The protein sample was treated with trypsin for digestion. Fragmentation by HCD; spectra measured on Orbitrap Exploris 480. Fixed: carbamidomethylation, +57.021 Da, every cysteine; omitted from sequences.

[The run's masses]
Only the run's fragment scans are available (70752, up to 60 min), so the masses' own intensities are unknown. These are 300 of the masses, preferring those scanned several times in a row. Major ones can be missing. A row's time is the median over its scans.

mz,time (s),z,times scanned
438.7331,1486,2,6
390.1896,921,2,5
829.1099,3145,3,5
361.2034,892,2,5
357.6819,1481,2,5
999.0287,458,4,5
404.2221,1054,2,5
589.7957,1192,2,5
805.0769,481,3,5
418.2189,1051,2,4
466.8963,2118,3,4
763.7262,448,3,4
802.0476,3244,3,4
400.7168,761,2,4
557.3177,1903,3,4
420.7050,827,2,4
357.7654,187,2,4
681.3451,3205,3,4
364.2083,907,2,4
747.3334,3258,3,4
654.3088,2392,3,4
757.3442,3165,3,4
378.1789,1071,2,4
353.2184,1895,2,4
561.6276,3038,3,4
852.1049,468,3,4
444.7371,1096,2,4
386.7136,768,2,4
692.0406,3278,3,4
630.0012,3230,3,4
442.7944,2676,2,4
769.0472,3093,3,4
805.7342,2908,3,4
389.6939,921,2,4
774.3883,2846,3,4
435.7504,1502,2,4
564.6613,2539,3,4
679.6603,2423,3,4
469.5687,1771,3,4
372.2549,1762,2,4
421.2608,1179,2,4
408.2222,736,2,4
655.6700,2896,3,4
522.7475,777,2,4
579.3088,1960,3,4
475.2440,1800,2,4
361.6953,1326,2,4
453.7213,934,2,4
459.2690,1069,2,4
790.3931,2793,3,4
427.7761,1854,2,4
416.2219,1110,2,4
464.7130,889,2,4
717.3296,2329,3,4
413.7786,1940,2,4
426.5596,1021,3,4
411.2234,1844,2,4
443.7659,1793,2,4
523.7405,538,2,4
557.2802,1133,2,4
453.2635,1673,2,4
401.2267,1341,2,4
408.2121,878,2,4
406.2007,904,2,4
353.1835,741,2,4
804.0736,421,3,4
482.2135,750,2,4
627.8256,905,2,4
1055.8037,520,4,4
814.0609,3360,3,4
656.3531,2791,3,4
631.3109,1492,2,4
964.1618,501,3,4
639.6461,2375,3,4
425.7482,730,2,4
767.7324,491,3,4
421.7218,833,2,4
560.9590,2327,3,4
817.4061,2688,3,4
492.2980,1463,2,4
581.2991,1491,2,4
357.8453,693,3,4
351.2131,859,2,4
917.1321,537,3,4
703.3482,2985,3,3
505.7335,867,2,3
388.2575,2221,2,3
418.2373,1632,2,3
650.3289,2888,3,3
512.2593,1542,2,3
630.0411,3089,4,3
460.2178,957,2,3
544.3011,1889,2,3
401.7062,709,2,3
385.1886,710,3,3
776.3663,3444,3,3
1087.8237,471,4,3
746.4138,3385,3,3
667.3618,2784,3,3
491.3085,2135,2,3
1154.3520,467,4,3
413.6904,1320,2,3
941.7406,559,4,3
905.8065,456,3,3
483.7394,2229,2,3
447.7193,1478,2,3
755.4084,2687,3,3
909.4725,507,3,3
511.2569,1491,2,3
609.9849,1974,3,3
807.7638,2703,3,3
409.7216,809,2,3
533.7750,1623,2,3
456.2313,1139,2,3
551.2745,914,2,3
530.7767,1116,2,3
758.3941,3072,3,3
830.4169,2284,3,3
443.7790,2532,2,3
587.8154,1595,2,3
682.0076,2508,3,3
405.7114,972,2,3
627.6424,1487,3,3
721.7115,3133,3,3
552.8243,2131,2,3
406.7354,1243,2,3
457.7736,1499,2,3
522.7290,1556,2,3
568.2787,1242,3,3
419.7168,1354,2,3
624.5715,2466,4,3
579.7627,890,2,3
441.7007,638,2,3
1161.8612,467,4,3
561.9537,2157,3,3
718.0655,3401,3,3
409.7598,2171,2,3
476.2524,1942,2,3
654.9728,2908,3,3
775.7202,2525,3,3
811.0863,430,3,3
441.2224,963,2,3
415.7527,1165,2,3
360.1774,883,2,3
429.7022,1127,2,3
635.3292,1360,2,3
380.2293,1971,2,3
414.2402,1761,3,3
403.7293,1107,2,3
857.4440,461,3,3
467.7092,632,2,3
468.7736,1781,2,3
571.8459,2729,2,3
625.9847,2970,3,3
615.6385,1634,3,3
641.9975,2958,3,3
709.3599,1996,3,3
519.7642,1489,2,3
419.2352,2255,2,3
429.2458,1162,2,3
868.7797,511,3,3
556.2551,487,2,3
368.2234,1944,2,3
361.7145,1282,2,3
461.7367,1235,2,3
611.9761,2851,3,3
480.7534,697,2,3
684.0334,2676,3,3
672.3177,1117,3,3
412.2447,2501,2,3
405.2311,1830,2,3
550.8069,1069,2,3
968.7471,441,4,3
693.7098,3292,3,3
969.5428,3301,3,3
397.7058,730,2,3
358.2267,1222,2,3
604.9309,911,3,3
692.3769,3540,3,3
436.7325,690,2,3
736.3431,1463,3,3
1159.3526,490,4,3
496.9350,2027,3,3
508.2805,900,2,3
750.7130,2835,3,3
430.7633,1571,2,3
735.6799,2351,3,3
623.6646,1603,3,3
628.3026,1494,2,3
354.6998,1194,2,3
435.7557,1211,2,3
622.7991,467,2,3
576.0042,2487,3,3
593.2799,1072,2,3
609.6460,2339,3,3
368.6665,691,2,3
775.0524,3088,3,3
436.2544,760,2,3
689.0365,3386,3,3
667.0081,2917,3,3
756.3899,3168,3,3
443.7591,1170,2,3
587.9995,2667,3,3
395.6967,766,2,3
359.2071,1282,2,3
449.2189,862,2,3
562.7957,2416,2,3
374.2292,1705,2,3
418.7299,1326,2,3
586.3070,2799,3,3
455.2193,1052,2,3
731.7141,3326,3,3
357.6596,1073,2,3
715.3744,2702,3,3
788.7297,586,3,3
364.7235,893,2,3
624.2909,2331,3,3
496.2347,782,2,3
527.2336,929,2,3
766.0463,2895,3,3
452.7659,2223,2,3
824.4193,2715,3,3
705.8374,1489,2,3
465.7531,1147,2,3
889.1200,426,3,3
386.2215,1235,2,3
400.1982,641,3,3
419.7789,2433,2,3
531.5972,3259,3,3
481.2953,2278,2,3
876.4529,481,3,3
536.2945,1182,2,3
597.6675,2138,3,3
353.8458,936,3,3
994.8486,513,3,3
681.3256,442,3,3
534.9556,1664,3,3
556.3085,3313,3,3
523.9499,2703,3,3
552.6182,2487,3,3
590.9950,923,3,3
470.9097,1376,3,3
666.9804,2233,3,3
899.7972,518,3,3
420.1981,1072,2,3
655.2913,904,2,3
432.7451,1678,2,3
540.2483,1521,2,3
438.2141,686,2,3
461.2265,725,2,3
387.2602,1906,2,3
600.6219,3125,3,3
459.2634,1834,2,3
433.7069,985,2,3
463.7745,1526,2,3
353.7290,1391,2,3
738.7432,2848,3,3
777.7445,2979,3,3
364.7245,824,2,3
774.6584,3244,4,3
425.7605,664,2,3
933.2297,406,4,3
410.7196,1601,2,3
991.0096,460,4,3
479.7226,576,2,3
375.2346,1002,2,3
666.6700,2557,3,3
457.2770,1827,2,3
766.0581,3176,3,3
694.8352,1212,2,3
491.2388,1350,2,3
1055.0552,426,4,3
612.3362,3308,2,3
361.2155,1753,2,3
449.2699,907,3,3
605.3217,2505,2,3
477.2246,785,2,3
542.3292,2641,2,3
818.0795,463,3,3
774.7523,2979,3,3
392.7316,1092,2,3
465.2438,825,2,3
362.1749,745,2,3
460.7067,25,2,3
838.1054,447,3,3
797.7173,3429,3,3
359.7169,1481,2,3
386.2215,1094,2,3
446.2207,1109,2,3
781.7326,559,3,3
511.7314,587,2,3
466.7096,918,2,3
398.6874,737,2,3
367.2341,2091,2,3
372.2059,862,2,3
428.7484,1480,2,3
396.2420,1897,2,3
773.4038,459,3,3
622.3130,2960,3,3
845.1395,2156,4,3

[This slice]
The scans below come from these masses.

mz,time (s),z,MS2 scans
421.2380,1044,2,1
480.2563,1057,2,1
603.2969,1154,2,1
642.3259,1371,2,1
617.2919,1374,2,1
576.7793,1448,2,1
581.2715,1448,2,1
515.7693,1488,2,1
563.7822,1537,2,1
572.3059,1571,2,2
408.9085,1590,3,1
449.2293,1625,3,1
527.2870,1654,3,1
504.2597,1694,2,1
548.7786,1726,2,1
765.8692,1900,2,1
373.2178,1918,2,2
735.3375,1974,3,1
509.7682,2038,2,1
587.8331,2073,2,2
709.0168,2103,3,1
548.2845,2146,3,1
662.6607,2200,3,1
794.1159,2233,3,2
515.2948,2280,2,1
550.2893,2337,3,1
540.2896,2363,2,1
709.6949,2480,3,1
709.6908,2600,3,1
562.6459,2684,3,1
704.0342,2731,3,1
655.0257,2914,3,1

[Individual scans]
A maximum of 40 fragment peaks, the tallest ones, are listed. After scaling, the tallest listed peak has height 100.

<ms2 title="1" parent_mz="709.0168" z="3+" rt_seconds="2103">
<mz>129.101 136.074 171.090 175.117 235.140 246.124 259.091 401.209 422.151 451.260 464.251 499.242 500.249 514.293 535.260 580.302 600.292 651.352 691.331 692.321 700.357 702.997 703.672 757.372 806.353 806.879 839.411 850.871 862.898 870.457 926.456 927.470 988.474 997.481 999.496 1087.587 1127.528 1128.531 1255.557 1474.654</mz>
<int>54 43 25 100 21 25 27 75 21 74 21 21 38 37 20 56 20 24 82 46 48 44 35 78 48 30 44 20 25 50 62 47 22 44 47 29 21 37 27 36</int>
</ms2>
Fragment ions: 175.117: y_1 | 401.209: y_3 | 514.293: y_4 | 651.352: y_5 | 839.411: y_7 | 997.481: y_9 | 499.242: y_9 2+ | 1255.557: y_11 | 700.357: b_6 | 757.372: b_7 | 870.457: b_8 | 999.496: b_9 | 1128.531: b_10 | 600.292: b_11 2+ | 1474.654: b_14 | 862.898: b_16 2+ | 702.997: precursor-H2O 3+ | 259.091: int EE
Peptide call: REVDSIGLEEASGMHLPER (prob. 0.99)

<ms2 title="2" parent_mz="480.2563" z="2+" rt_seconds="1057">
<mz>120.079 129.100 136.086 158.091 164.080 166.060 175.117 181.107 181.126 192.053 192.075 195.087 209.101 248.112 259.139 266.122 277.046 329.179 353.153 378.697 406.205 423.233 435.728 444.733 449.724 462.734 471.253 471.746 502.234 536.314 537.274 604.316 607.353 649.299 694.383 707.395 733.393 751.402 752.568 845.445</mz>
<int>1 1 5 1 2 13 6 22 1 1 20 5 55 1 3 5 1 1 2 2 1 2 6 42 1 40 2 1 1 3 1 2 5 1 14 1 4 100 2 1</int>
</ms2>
Fragment ions: 175.117: y_1 | 423.233: y_3 | 536.314: y_4 | 607.353: y_5 | 694.383: y_6 | 751.402: y_7 | 444.733: y_8 2+ | 209.101: b_2 | 266.122: b_3 | 353.153: b_4 | 537.274: b_6 | 158.091: y_1-NH3 | 259.139: y_2-NH3 | 406.205: y_3-NH3 | 733.393: y_7-H2O | 435.728: y_8-H2O 2+ | 248.112: b_3-H2O | 181.107: a_2 | 195.087: int HG | 329.179: int GSAL | 120.079: imm. F
Peptide call: AHGSALFTR (prob. 0.99)

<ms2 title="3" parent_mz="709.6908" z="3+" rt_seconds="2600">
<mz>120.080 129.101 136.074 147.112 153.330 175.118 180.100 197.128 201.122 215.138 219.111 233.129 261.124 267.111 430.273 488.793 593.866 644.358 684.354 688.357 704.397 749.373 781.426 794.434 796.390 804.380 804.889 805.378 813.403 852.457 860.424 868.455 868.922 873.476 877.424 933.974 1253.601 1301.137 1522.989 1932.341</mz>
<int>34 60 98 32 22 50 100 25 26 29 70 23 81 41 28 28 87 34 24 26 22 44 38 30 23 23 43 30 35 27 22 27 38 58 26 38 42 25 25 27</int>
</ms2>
Fragment ions: 175.118: y_1 | 430.273: y_4 | 644.358: y_6 | 781.426: y_7 | 852.457: y_8 | 1253.601: y_12 | 749.373: y_14 2+ | 813.403: y_15 2+ | 877.424: y_16 2+ | 933.974: y_17 2+ | 261.124: b_2 | 804.380: y_15-H2O 2+ | 804.889: y_15-NH3 2+ | 197.128: b_2-CH4SO | 868.922: b_16-H2O 2+ | 233.129: a_2 | 688.357: precursor-CH4SO 3+
Peptide call: LM(+15.99)LQQMIDASQAHVN(+0.98)GVVR (prob. 0.95)

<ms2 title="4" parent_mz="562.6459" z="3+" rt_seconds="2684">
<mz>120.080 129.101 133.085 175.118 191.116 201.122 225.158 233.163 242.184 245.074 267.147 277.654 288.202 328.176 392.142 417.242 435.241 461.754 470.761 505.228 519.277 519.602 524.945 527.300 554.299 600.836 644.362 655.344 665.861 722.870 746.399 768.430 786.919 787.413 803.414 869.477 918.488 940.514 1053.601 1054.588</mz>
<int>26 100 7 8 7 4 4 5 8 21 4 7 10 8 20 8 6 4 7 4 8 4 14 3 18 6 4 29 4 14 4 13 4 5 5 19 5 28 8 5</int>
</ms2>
Fragment ions: 175.118: y_1 | 288.202: y_2 | 417.242: y_3 | 554.299: y_4 | 277.654: y_4 2+ | 655.344: y_5 | 328.176: y_5 2+ | 768.430: y_6 | 869.477: y_7 | 435.241: y_7 2+ | 940.514: y_8 | 470.761: y_8 2+ | 1053.601: y_9 | 527.300: y_9 2+ | 600.836: y_10 2+ | 722.870: y_12 2+ | 786.919: y_13 2+ | 524.945: y_13 3+ | 242.184: b_2 | 746.399: b_6 | 918.488: b_8 | 461.754: y_8-H2O 2+ | 225.158: b_2-NH3 | 245.074: int DE | 392.142: int DEF | 505.228: int DEFL | 120.080: imm. F | 787.413: y_13 2+ M+1
Peptide call: LKDEFLATLTHELR (prob. 0.99)

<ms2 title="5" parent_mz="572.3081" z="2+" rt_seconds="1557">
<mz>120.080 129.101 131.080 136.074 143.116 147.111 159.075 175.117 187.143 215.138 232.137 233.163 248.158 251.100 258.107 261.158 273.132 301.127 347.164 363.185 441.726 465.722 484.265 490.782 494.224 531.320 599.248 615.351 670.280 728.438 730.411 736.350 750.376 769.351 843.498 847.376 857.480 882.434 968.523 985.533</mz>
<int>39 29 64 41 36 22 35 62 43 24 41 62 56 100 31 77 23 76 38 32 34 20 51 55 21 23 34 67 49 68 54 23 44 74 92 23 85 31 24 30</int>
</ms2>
Fragment ions: 175.117: y_1 | 615.351: y_5 | 728.438: y_6 | 857.480: y_7 | 985.533: y_8 | 159.075: b_2 | 484.265: y_8-H2O 2+ | 131.080: a_2
Peptide call: SAQEINNLVR (prob. 0.99)
Likely interfering peptide: FLIVAHDDGR (2+, m/z 571.80): 232.137: y_2 | 261.158: b_2 | 347.164: y_3 | 599.248: y_5 | 670.280: y_6 | 769.351: y_7 | 882.434: y_8

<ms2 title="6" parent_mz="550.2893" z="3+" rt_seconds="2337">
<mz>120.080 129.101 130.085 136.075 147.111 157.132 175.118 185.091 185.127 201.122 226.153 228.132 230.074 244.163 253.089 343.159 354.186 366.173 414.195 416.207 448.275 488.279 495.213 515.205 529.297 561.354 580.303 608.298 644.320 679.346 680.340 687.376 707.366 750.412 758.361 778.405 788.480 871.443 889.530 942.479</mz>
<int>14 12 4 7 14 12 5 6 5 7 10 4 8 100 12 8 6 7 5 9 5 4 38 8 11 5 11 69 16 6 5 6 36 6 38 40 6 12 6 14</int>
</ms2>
Fragment ions: 147.111: y_1 | 244.163: y_2 | 416.207: y_4 | 529.297: y_5 | 644.320: y_6 | 758.361: y_7 | 871.443: y_8 | 942.479: y_9 | 253.089: b_2 | 366.173: b_3 | 495.213: b_4 | 608.298: b_5 | 707.366: b_6 | 354.186: b_6 2+ | 778.405: b_7 | 129.101: y_1-H2O | 130.085: y_1-NH3 | 226.153: y_2-H2O | 580.303: a_5 | 750.412: a_7 | 157.132: int AI-CO | 185.127: int AI | 228.132: int IN | 230.074: int ND | 343.159: int IND | 414.195: int AIND
Peptide call: HDIEIVAINDLGDPK (prob. 0.99)

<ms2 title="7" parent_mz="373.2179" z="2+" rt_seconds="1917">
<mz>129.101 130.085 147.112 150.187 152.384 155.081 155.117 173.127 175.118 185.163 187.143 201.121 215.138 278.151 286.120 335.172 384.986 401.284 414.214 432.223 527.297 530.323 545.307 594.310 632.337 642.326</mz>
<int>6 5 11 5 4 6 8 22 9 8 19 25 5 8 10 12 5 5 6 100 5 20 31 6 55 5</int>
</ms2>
Fragment ions: 147.112: y_1 | 278.151: y_2 | 335.172: y_3 | 432.223: y_4 | 545.307: y_5 | 632.337: y_6 | 201.121: b_2 | 129.101: y_1-H2O | 130.085: y_1-NH3 | 414.214: y_4-H2O | 173.127: a_2 | 155.081: int PG | 286.120: int PGM
Peptide call: LSLPGMK (prob. 0.99)

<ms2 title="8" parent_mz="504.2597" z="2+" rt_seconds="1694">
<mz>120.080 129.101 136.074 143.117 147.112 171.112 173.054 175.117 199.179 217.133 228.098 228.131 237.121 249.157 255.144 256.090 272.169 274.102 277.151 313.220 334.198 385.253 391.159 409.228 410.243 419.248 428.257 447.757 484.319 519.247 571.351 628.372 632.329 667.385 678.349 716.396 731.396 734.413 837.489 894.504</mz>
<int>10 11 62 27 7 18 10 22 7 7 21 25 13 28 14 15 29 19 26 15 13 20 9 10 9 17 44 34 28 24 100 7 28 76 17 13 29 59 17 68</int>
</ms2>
Fragment ions: 175.117: y_1 | 272.169: y_2 | 385.253: y_3 | 484.319: y_4 | 571.351: y_5 | 734.413: y_6 | 173.054: b_2 | 274.102: b_3 | 255.144: y_2-NH3 | 716.396: y_6-H2O | 409.228: y_7-H2O 2+ | 256.090: b_3-H2O | 136.074: imm. Y
Peptide call: DGTYSVIPR (prob. 0.99)

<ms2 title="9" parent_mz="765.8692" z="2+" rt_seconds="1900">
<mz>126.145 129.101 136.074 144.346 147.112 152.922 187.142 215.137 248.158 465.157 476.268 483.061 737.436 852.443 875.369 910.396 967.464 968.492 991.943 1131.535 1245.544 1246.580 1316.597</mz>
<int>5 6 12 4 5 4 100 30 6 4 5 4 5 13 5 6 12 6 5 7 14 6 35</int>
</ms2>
Fragment ions: no ion series assigned
Peptide call: not identified

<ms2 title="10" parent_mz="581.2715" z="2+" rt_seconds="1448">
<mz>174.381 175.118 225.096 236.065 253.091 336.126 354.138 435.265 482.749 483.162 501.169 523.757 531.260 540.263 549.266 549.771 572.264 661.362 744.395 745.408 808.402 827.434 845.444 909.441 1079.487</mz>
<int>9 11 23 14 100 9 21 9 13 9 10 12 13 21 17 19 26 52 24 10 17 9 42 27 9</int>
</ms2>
Fragment ions: 175.118: y_1 | 435.265: y_3 | 661.362: y_5 | 808.402: y_6 | 909.441: y_7 | 523.757: y_8 2+ | 253.091: b_2 | 354.138: b_3 | 501.169: b_4 | 744.395: y_6-CH4SO | 845.444: y_7-CH4SO | 336.126: b_3-H2O | 483.162: b_4-H2O | 225.096: a_2 | 549.266: precursor-CH4SO 2+ | 572.264: precursor-H2O 2+ | 549.771: precursor-CH4SO 2+ M+1
Peptide call: DHTM(+15.99)PEFLR (prob. 0.99)

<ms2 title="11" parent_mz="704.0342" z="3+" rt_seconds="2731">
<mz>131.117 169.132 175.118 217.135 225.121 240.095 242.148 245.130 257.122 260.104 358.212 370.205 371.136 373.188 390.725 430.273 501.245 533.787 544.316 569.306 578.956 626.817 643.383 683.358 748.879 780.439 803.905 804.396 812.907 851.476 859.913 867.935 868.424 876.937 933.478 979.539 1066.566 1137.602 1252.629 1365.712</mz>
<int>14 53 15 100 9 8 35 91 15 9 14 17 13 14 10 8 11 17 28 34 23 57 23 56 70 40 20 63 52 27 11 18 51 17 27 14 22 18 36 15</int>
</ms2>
Fragment ions: 175.118: y_1 | 430.273: y_4 | 544.316: y_5 | 643.383: y_6 | 780.439: y_7 | 390.725: y_7 2+ | 851.476: y_8 | 979.539: y_9 | 1066.566: y_10 | 533.787: y_10 2+ | 1137.602: y_11 | 569.306: y_11 2+ | 1252.629: y_12 | 626.817: y_12 2+ | 1365.712: y_13 | 683.358: y_13 2+ | 748.879: y_14 2+ | 812.907: y_15 2+ | 876.937: y_16 2+ | 933.478: y_17 2+ | 245.130: b_2 | 358.212: b_3 | 803.905: y_15-H2O 2+ | 804.396: y_15-NH3 2+ | 867.935: y_16-H2O 2+ | 868.424: y_16-NH3 2+ | 217.135: a_2 | 242.148: int LQ | 257.122: int QQ | 260.104: int QM | 370.205: int LQQ | 373.188: int MLQ | 501.245: int MLQQ
Peptide call: LMLQQMIDASQAHVNGVVR (prob. 0.99)

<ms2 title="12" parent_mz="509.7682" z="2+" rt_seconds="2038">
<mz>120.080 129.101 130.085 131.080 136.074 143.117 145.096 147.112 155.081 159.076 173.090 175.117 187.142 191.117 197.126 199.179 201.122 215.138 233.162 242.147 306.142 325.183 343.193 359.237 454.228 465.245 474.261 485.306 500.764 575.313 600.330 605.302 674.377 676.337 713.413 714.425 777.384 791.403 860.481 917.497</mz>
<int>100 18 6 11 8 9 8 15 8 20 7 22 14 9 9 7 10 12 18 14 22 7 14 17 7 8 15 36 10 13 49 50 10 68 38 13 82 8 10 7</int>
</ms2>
Fragment ions: 175.117: y_1 | 359.237: y_3 | 474.261: y_4 | 605.302: y_5 | 676.337: y_6 | 777.384: y_7 | 242.147: b_3 | 343.193: b_4 | 465.245: y_9-H2O 2+ | 325.183: b_4-H2O | 500.764: precursor-H2O 2+
Peptide call: AGLTAMDALR (prob. 0.90)

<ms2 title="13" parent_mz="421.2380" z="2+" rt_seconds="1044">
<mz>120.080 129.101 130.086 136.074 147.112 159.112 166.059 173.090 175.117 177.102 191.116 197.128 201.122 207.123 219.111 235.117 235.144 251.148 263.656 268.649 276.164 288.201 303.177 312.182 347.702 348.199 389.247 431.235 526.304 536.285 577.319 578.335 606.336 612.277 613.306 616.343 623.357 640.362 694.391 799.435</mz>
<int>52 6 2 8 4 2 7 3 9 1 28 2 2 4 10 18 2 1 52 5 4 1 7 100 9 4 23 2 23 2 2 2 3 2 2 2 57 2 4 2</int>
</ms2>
Fragment ions: 175.117: y_1 | 276.164: y_2 | 389.247: y_3 | 526.304: y_4 | 263.656: y_4 2+ | 623.357: y_5 | 312.182: y_5 2+ | 694.391: y_6 | 347.702: y_6 2+ | 219.111: b_2 | 606.336: y_5-NH3 | 303.177: y_5-H2O 2+ | 191.116: a_2 | 207.123: int PH-CO | 235.117: int PH | 251.148: int HL | 348.199: int PHL | 120.080: imm. F
Peptide call: FAPHLTR (prob. 0.99)

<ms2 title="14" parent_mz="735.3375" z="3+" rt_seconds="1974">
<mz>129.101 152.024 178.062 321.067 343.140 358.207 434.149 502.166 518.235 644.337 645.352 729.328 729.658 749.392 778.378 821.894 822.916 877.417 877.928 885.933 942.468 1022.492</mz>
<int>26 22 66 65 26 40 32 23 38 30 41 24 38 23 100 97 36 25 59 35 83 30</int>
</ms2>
Fragment ions: 358.207: y_3 | 518.235: y_4 | 778.378: y_13 2+ | 821.894: y_14 2+ | 885.933: y_15 2+ | 942.468: y_16 2+ | 1022.492: y_17 2+ | 321.067: b_2 | 434.149: b_3 | 129.101: y_1-H2O | 877.417: y_15-NH3 2+ | 729.328: precursor-H2O 3+ | 729.658: precursor-NH3 3+
Peptide call: CCLQSPSRPVDCILCPNK (prob. 0.90)

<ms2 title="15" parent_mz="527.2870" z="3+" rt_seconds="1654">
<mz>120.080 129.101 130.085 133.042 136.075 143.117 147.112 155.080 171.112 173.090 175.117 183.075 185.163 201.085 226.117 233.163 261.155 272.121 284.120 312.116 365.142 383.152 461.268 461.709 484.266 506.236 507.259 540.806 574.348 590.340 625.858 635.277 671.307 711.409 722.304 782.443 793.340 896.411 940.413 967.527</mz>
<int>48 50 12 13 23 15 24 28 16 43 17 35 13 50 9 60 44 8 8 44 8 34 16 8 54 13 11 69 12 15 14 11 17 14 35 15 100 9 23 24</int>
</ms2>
Fragment ions: 147.112: y_1 | 261.155: y_2 | 461.268: y_4 | 574.348: y_5 | 711.409: y_6 | 782.443: y_7 | 967.527: y_9 | 484.266: y_9 2+ | 540.806: y_10 2+ | 590.340: y_11 2+ | 625.858: y_12 2+ | 201.085: b_2 | 129.101: y_1-H2O | 130.085: y_1-NH3 | 183.075: b_2-H2O | 312.116: b_3-H2O | 383.152: b_4-H2O | 173.090: a_2 | 143.117: int AV-CO | 171.112: int AV | 272.121: int AEA
Peptide call: EAEAVLGQAHITVNK (prob. 0.99)

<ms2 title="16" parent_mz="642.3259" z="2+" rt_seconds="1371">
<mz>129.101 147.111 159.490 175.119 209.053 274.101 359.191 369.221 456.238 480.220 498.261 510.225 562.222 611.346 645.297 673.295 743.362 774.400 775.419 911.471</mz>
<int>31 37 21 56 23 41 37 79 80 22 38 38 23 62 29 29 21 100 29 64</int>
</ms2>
Fragment ions: 175.119: y_1 | 369.221: y_3 | 498.261: y_4 | 611.346: y_5 | 774.400: y_6 | 911.471: y_7 | 456.238: y_7 2+ | 274.101: b_3 | 510.225: b_5 | 673.295: b_6 | 645.297: a_6
Peptide call: GDTVHYIEPPR (prob. 0.99)

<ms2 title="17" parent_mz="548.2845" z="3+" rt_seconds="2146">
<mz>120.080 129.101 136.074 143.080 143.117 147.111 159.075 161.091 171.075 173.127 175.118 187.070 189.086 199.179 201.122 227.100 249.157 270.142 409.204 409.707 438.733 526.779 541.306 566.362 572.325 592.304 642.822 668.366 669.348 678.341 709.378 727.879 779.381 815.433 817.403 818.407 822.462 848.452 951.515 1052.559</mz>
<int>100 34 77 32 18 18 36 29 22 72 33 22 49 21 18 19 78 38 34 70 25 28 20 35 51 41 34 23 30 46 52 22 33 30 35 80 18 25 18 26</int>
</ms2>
Fragment ions: 175.118: y_1 | 572.325: y_4 | 709.378: y_5 | 822.462: y_6 | 951.515: y_7 | 1052.559: y_8 | 526.779: y_8 2+ | 592.304: y_9 2+ | 642.822: y_10 2+ | 678.341: y_11 2+ | 727.879: y_12 2+ | 189.086: b_2 | 669.348: y_11-H2O 2+ | 171.075: b_2-H2O | 270.142: b_3-H2O | 161.091: a_2 | 173.127: int TV-CO | 201.122: int TV | 120.080: imm. F
Peptide call: STVATMTEIHHFLR (prob. 0.99)

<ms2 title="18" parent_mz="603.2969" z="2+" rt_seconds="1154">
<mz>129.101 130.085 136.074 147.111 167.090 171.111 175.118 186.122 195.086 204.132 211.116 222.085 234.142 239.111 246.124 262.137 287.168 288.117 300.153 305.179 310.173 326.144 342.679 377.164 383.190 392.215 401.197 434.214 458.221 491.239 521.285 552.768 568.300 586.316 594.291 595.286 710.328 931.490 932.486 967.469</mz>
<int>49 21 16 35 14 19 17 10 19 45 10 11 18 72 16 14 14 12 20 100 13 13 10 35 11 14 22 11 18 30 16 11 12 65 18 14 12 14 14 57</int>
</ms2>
Fragment ions: 147.111: y_1 | 234.142: y_2 | 521.285: y_5 | 967.469: y_9 | 552.768: y_10 2+ | 239.111: b_2 | 326.144: b_3 | 129.101: y_1-H2O | 130.085: y_1-NH3 | 211.116: a_2 | 594.291: precursor-H2O 2+
Peptide call: THSMIDSSLSK (prob. 0.99)

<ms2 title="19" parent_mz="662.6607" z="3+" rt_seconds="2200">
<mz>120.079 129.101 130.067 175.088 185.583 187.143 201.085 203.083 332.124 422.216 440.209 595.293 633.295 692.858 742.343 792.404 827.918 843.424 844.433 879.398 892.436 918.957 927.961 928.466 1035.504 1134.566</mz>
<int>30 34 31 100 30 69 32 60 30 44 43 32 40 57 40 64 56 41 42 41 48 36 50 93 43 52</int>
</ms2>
Fragment ions: 742.343: y_6 | 879.398: y_7 | 440.209: y_7 2+ | 1035.504: y_9 | 1134.566: y_10 | 692.858: y_12 2+ | 792.404: y_14 2+ | 827.918: y_15 2+ | 892.436: y_16 2+ | 595.293: y_16 3+ | 927.961: y_17 2+ | 203.083: b_2 | 332.124: b_3 | 918.957: y_17-H2O 2+ | 175.088: a_2 | 201.085: int AE | 120.079: imm. F | 928.466: y_17 2+ M+1
Peptide call: MAEAAQHLVGVHDFSAFR (prob. 0.99)

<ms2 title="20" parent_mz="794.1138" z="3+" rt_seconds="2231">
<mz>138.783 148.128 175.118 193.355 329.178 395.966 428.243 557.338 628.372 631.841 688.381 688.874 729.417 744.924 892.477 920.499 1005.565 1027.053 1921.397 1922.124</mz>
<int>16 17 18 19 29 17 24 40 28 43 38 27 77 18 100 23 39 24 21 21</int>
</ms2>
Fragment ions: 175.118: y_1 | 557.338: y_5 | 628.372: y_6 | 729.417: y_7 | 892.477: y_8 | 1005.565: y_9 | 920.499: y_16 2+ | 329.178: b_3 | 428.243: b_4 | 631.841: b_11 2+ | 688.381: b_12 2+ | 744.924: b_13 2+
Peptide call: LSQVIDKHQVNILYTAPTAIR (prob. 0.99)

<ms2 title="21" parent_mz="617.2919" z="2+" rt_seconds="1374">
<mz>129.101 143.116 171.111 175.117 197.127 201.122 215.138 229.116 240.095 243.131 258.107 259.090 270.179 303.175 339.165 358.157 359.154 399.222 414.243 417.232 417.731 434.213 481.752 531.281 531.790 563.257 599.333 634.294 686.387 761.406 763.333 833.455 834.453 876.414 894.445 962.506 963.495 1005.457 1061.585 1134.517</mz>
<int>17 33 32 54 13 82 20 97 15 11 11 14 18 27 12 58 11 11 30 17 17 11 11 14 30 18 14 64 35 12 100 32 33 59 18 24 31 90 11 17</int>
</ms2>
Fragment ions: 175.117: y_1 | 434.213: y_3 | 563.257: y_4 | 634.294: y_5 | 763.333: y_6 | 876.414: y_7 | 1005.457: y_8 | 229.116: b_2 | 358.157: b_3 | 201.122: a_2 | 215.138: int EI-CO | 240.095: int EQ-H2O | 243.131: int EI | 258.107: int EQ | 259.090: int EE
Peptide call: VEEIEAEQMR (prob. 0.99)
Likely interfering peptide: GIVEFSGKPAAR (2+, m/z 616.34): 171.111: b_2 | 270.179: b_3 | 399.222: b_4 | 414.243: y_4 | 686.387: y_7 | 833.455: y_8

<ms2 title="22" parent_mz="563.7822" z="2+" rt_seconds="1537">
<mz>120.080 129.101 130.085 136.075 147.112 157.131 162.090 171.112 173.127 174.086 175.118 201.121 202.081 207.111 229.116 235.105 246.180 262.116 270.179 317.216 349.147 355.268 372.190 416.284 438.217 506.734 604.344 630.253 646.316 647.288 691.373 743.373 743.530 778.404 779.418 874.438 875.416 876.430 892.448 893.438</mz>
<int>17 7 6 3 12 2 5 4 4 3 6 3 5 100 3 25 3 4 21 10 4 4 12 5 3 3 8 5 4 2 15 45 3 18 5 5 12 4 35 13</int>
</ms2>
Fragment ions: 147.112: y_1 | 246.180: y_2 | 317.216: y_3 | 416.284: y_4 | 604.344: y_6 | 691.373: y_7 | 778.404: y_8 | 892.448: y_9 | 235.105: b_2 | 349.147: b_3 | 129.101: y_1-H2O | 130.085: y_1-NH3 | 874.438: y_9-H2O | 875.416: y_9-NH3 | 438.217: y_9-NH3 2+ | 207.111: a_2 | 171.112: int VA | 174.086: int NS-CO | 202.081: int NS | 262.116: int FN | 270.179: int VAV | 120.080: imm. F
Peptide call: SFNSSGMVAVK (prob. 0.99)

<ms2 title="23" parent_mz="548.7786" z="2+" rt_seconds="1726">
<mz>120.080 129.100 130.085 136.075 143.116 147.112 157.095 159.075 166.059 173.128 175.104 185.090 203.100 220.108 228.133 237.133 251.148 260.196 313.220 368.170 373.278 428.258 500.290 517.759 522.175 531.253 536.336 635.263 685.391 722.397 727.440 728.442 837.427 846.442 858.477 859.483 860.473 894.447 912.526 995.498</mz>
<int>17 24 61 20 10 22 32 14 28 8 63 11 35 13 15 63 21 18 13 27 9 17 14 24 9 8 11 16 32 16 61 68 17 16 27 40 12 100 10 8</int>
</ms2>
Fragment ions: 147.112: y_1 | 260.196: y_2 | 373.278: y_3 | 536.336: y_4 | 722.397: y_6 | 837.427: y_7 | 894.447: y_8 | 995.498: y_9 | 203.100: b_2 | 129.100: y_1-H2O | 130.085: y_1-NH3 | 185.090: b_2-H2O | 175.104: a_2 | 136.075: imm. Y
Peptide call: TTGDADYLLK (prob. 0.99)

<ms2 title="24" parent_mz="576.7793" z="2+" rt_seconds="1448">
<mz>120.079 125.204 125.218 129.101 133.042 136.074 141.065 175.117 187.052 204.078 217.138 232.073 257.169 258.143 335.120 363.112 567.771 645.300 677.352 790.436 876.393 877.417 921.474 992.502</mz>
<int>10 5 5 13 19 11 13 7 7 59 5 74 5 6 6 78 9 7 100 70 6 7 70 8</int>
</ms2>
Fragment ions: 175.117: y_1 | 677.352: y_7 | 790.436: y_8 | 921.474: y_9 | 992.502: y_10 | 232.073: b_2 | 363.112: b_3 | 133.042: a_1 | 204.078: a_2 | 335.120: a_3 | 567.771: precursor-H2O 2+ | 258.143: int SGL
Peptide call: CAMITGSSGLR (prob. 0.99)

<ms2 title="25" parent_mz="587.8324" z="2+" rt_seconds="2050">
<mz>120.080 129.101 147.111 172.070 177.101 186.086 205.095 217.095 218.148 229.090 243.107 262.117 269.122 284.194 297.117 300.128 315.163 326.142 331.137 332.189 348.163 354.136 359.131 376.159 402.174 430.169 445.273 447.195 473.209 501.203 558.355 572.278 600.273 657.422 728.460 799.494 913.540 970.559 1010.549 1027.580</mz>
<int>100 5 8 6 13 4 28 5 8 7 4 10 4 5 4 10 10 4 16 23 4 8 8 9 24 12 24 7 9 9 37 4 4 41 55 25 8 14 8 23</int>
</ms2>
Fragment ions: 147.111: y_1 | 218.148: y_2 | 332.189: y_3 | 445.273: y_4 | 558.355: y_5 | 657.422: y_6 | 728.460: y_7 | 799.494: y_8 | 913.540: y_9 | 970.559: y_10 | 1027.580: y_11 | 205.095: b_2 | 262.117: b_3 | 376.159: b_4 | 447.195: b_5 | 129.101: y_1-H2O | 315.163: y_3-NH3 | 359.131: b_4-NH3 | 430.169: b_5-NH3 | 501.203: b_6-NH3 | 600.273: b_7-NH3 | 177.101: a_2 | 348.163: a_4 | 172.070: int GN | 186.086: int NA | 229.090: int GGN | 243.107: int GNA | 284.194: int AVL | 300.128: int GGNA | 120.080: imm. F
Peptide call: FGGNAAVLLNAK (prob. 0.99)

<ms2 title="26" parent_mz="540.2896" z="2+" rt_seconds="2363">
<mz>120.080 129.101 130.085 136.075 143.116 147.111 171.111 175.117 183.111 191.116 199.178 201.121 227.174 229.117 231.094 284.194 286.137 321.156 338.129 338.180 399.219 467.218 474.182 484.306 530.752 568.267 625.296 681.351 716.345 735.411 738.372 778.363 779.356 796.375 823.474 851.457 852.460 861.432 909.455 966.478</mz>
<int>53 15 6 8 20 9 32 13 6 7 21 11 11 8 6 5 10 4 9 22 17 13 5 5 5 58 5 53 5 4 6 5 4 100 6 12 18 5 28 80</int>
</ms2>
Fragment ions: 175.117: y_1 | 338.180: y_2 | 467.218: y_3 | 568.267: y_4 | 681.351: y_5 | 796.375: y_6 | 909.455: y_7 | 966.478: y_8 | 171.111: b_2 | 284.194: b_3 | 399.219: b_4 | 778.363: y_6-H2O | 779.356: y_6-NH3 | 143.116: a_2 | 201.121: int LD-CO | 229.117: int LD | 231.094: int TE | 286.137: int GLD | 136.075: imm. Y
Peptide call: LGLDLTEYR (prob. 0.99)

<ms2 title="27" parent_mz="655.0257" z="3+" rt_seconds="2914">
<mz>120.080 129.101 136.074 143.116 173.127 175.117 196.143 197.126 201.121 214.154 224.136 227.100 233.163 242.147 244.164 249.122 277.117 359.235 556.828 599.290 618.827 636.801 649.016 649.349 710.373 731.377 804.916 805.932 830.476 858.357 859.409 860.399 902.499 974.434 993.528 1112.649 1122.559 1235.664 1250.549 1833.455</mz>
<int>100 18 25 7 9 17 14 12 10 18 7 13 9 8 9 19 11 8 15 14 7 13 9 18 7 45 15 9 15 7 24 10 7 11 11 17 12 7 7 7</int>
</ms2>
Fragment ions: 175.117: y_1 | 359.235: y_3 | 830.476: y_7 | 993.528: y_8 | 1122.559: y_9 | 1235.664: y_10 | 731.377: y_12 2+ | 804.916: y_13 2+ | 242.147: b_2 | 224.136: b_2-H2O | 710.373: b_6-H2O | 214.154: a_2 | 649.016: precursor-H2O 3+ | 649.349: precursor-NH3 3+ | 227.100: int PE | 120.080: imm. F | 136.074: imm. Y
Peptide call: QIIFPEIEYDKIDALR (prob. 0.99)

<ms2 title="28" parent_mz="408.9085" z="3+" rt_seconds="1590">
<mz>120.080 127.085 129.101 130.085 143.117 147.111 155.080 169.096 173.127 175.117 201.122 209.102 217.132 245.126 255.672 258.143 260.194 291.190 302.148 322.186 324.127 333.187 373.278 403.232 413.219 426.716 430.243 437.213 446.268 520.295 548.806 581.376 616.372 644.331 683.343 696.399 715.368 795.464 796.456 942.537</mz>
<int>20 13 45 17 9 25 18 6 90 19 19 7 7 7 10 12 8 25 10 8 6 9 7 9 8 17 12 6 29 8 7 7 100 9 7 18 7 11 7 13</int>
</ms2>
Fragment ions: 147.111: y_1 | 260.194: y_2 | 373.278: y_3 | 255.672: y_4 2+ | 581.376: y_5 | 291.190: y_5 2+ | 696.399: y_6 | 795.464: y_7 | 942.537: y_8 | 520.295: y_9 2+ | 548.806: y_10 2+ | 430.243: b_4 | 644.331: b_6 | 715.368: b_7 | 426.716: b_8 2+ | 129.101: y_1-H2O | 130.085: y_1-NH3 | 169.096: b_2-NH3 | 413.219: b_4-NH3 | 403.232: precursor-NH3 3+ | 302.148: int GPF | 322.186: int AHL | 324.127: int DAH | 437.213: int DAHL | 120.080: imm. F
Peptide call: KGPFVDAHLIK (prob. 0.99)

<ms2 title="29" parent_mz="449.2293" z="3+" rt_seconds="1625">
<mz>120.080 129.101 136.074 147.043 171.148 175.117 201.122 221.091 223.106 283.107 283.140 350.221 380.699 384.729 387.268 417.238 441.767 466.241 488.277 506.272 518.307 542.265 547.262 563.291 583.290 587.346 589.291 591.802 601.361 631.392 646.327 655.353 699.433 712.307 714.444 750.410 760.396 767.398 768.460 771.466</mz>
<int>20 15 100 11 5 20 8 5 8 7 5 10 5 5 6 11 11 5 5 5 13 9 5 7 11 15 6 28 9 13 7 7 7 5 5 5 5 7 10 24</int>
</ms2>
Fragment ions: 175.117: y_1 | 387.268: y_3 | 518.307: y_4 | 631.392: y_5 | 384.729: y_6 2+ | 506.272: y_8 2+ | 563.291: y_9 2+ | 591.802: y_10 2+ | 221.091: b_2 | 583.290: y_10-NH3 2+ | 136.074: imm. Y
Peptide call: YGNNEHLMLVR (prob. 0.99)

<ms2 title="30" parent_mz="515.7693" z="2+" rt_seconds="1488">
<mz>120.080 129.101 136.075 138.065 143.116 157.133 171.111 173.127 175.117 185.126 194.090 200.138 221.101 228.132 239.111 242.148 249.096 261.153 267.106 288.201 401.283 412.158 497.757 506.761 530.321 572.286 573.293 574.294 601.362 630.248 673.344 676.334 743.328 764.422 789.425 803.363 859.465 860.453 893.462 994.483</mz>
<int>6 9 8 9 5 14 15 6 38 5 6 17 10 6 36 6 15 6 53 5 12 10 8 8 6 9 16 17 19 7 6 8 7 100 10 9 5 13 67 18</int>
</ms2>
Fragment ions: 175.117: y_1 | 288.201: y_2 | 401.283: y_3 | 530.321: y_4 | 601.362: y_5 | 764.422: y_6 | 893.462: y_7 | 267.106: b_2 | 630.248: b_5 | 743.328: b_6 | 249.096: b_2-H2O | 412.158: b_3-H2O | 239.111: a_2 | 506.761: precursor-H2O 2+ | 136.075: imm. Y
Peptide call: HEYAELLR (prob. 0.99)

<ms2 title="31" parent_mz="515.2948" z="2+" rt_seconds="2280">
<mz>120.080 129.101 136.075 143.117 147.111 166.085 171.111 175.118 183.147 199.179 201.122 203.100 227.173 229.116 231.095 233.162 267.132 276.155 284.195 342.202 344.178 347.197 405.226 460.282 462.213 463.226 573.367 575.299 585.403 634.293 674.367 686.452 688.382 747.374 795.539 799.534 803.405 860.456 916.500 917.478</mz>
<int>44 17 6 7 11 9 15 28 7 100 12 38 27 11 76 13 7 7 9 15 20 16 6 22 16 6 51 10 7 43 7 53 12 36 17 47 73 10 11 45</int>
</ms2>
Fragment ions: 147.111: y_1 | 276.155: y_2 | 347.197: y_3 | 462.213: y_4 | 575.299: y_5 | 688.382: y_6 | 803.405: y_7 | 916.500: y_8 | 227.173: b_2 | 342.202: b_3 | 129.101: y_1-H2O | 199.179: a_2
Peptide call: LIDLIDAEK (prob. 0.99)
Likely interfering peptide: IGLINDMVR (2+, m/z 515.79): 171.111: b_2 | 175.118: y_1 | 284.195: b_3 | 405.226: y_3 | 634.293: y_5 | 747.374: y_6 | 860.456: y_7 | 917.478: y_8

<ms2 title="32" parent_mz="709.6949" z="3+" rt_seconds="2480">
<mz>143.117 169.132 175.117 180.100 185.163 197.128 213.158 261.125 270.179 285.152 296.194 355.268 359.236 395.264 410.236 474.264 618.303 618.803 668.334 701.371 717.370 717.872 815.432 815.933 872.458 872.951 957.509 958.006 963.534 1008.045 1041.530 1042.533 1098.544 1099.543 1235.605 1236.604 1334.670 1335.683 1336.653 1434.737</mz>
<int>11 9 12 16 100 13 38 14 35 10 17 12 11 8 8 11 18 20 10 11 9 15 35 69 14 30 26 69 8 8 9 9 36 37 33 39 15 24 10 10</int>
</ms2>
Fragment ions: no ion series assigned
Peptide call: unassigned

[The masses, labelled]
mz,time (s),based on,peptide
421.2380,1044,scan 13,FAPHLTR
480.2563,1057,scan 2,AHGSALFTR
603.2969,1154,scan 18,THSMIDSSLSK
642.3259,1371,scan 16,GDTVHYIEPPR
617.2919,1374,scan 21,VEEIEAEQMR
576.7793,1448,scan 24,CAMITGSSGLR
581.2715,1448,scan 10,DHTM(+15.99)PEFLR
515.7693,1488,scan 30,HEYAELLR
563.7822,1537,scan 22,SFNSSGMVAVK
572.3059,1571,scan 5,SAQEINNLVR
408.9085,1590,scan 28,KGPFVDAHLIK
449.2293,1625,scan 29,YGNNEHLMLVR
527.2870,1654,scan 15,EAEAVLGQAHITVNK
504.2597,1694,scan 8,DGTYSVIPR
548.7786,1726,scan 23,TTGDADYLLK
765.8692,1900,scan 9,unknown
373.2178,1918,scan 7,LSLPGMK
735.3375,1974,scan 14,CCLQSPSRPVDCILCPNK
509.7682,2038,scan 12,AGLTAMDALR
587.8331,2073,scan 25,FGGNAAVLLNAK
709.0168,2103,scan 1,REVDSIGLEEASGMHLPER
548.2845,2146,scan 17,STVATMTEIHHFLR
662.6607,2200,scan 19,MAEAAQHLVGVHDFSAFR
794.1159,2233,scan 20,LSQVIDKHQVNILYTAPTAIR
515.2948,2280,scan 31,LIDLIDAEK
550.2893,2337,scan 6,HDIEIVAINDLGDPK
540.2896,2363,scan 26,LGLDLTEYR
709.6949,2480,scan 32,unknown
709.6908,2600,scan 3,LM(+15.99)LQQMIDASQAHVN(+0.98)GVVR
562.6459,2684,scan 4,LKDEFLATLTHELR
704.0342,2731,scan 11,LMLQQMIDASQAHVNGVVR
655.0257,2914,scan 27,QIIFPEIEYDKIDALR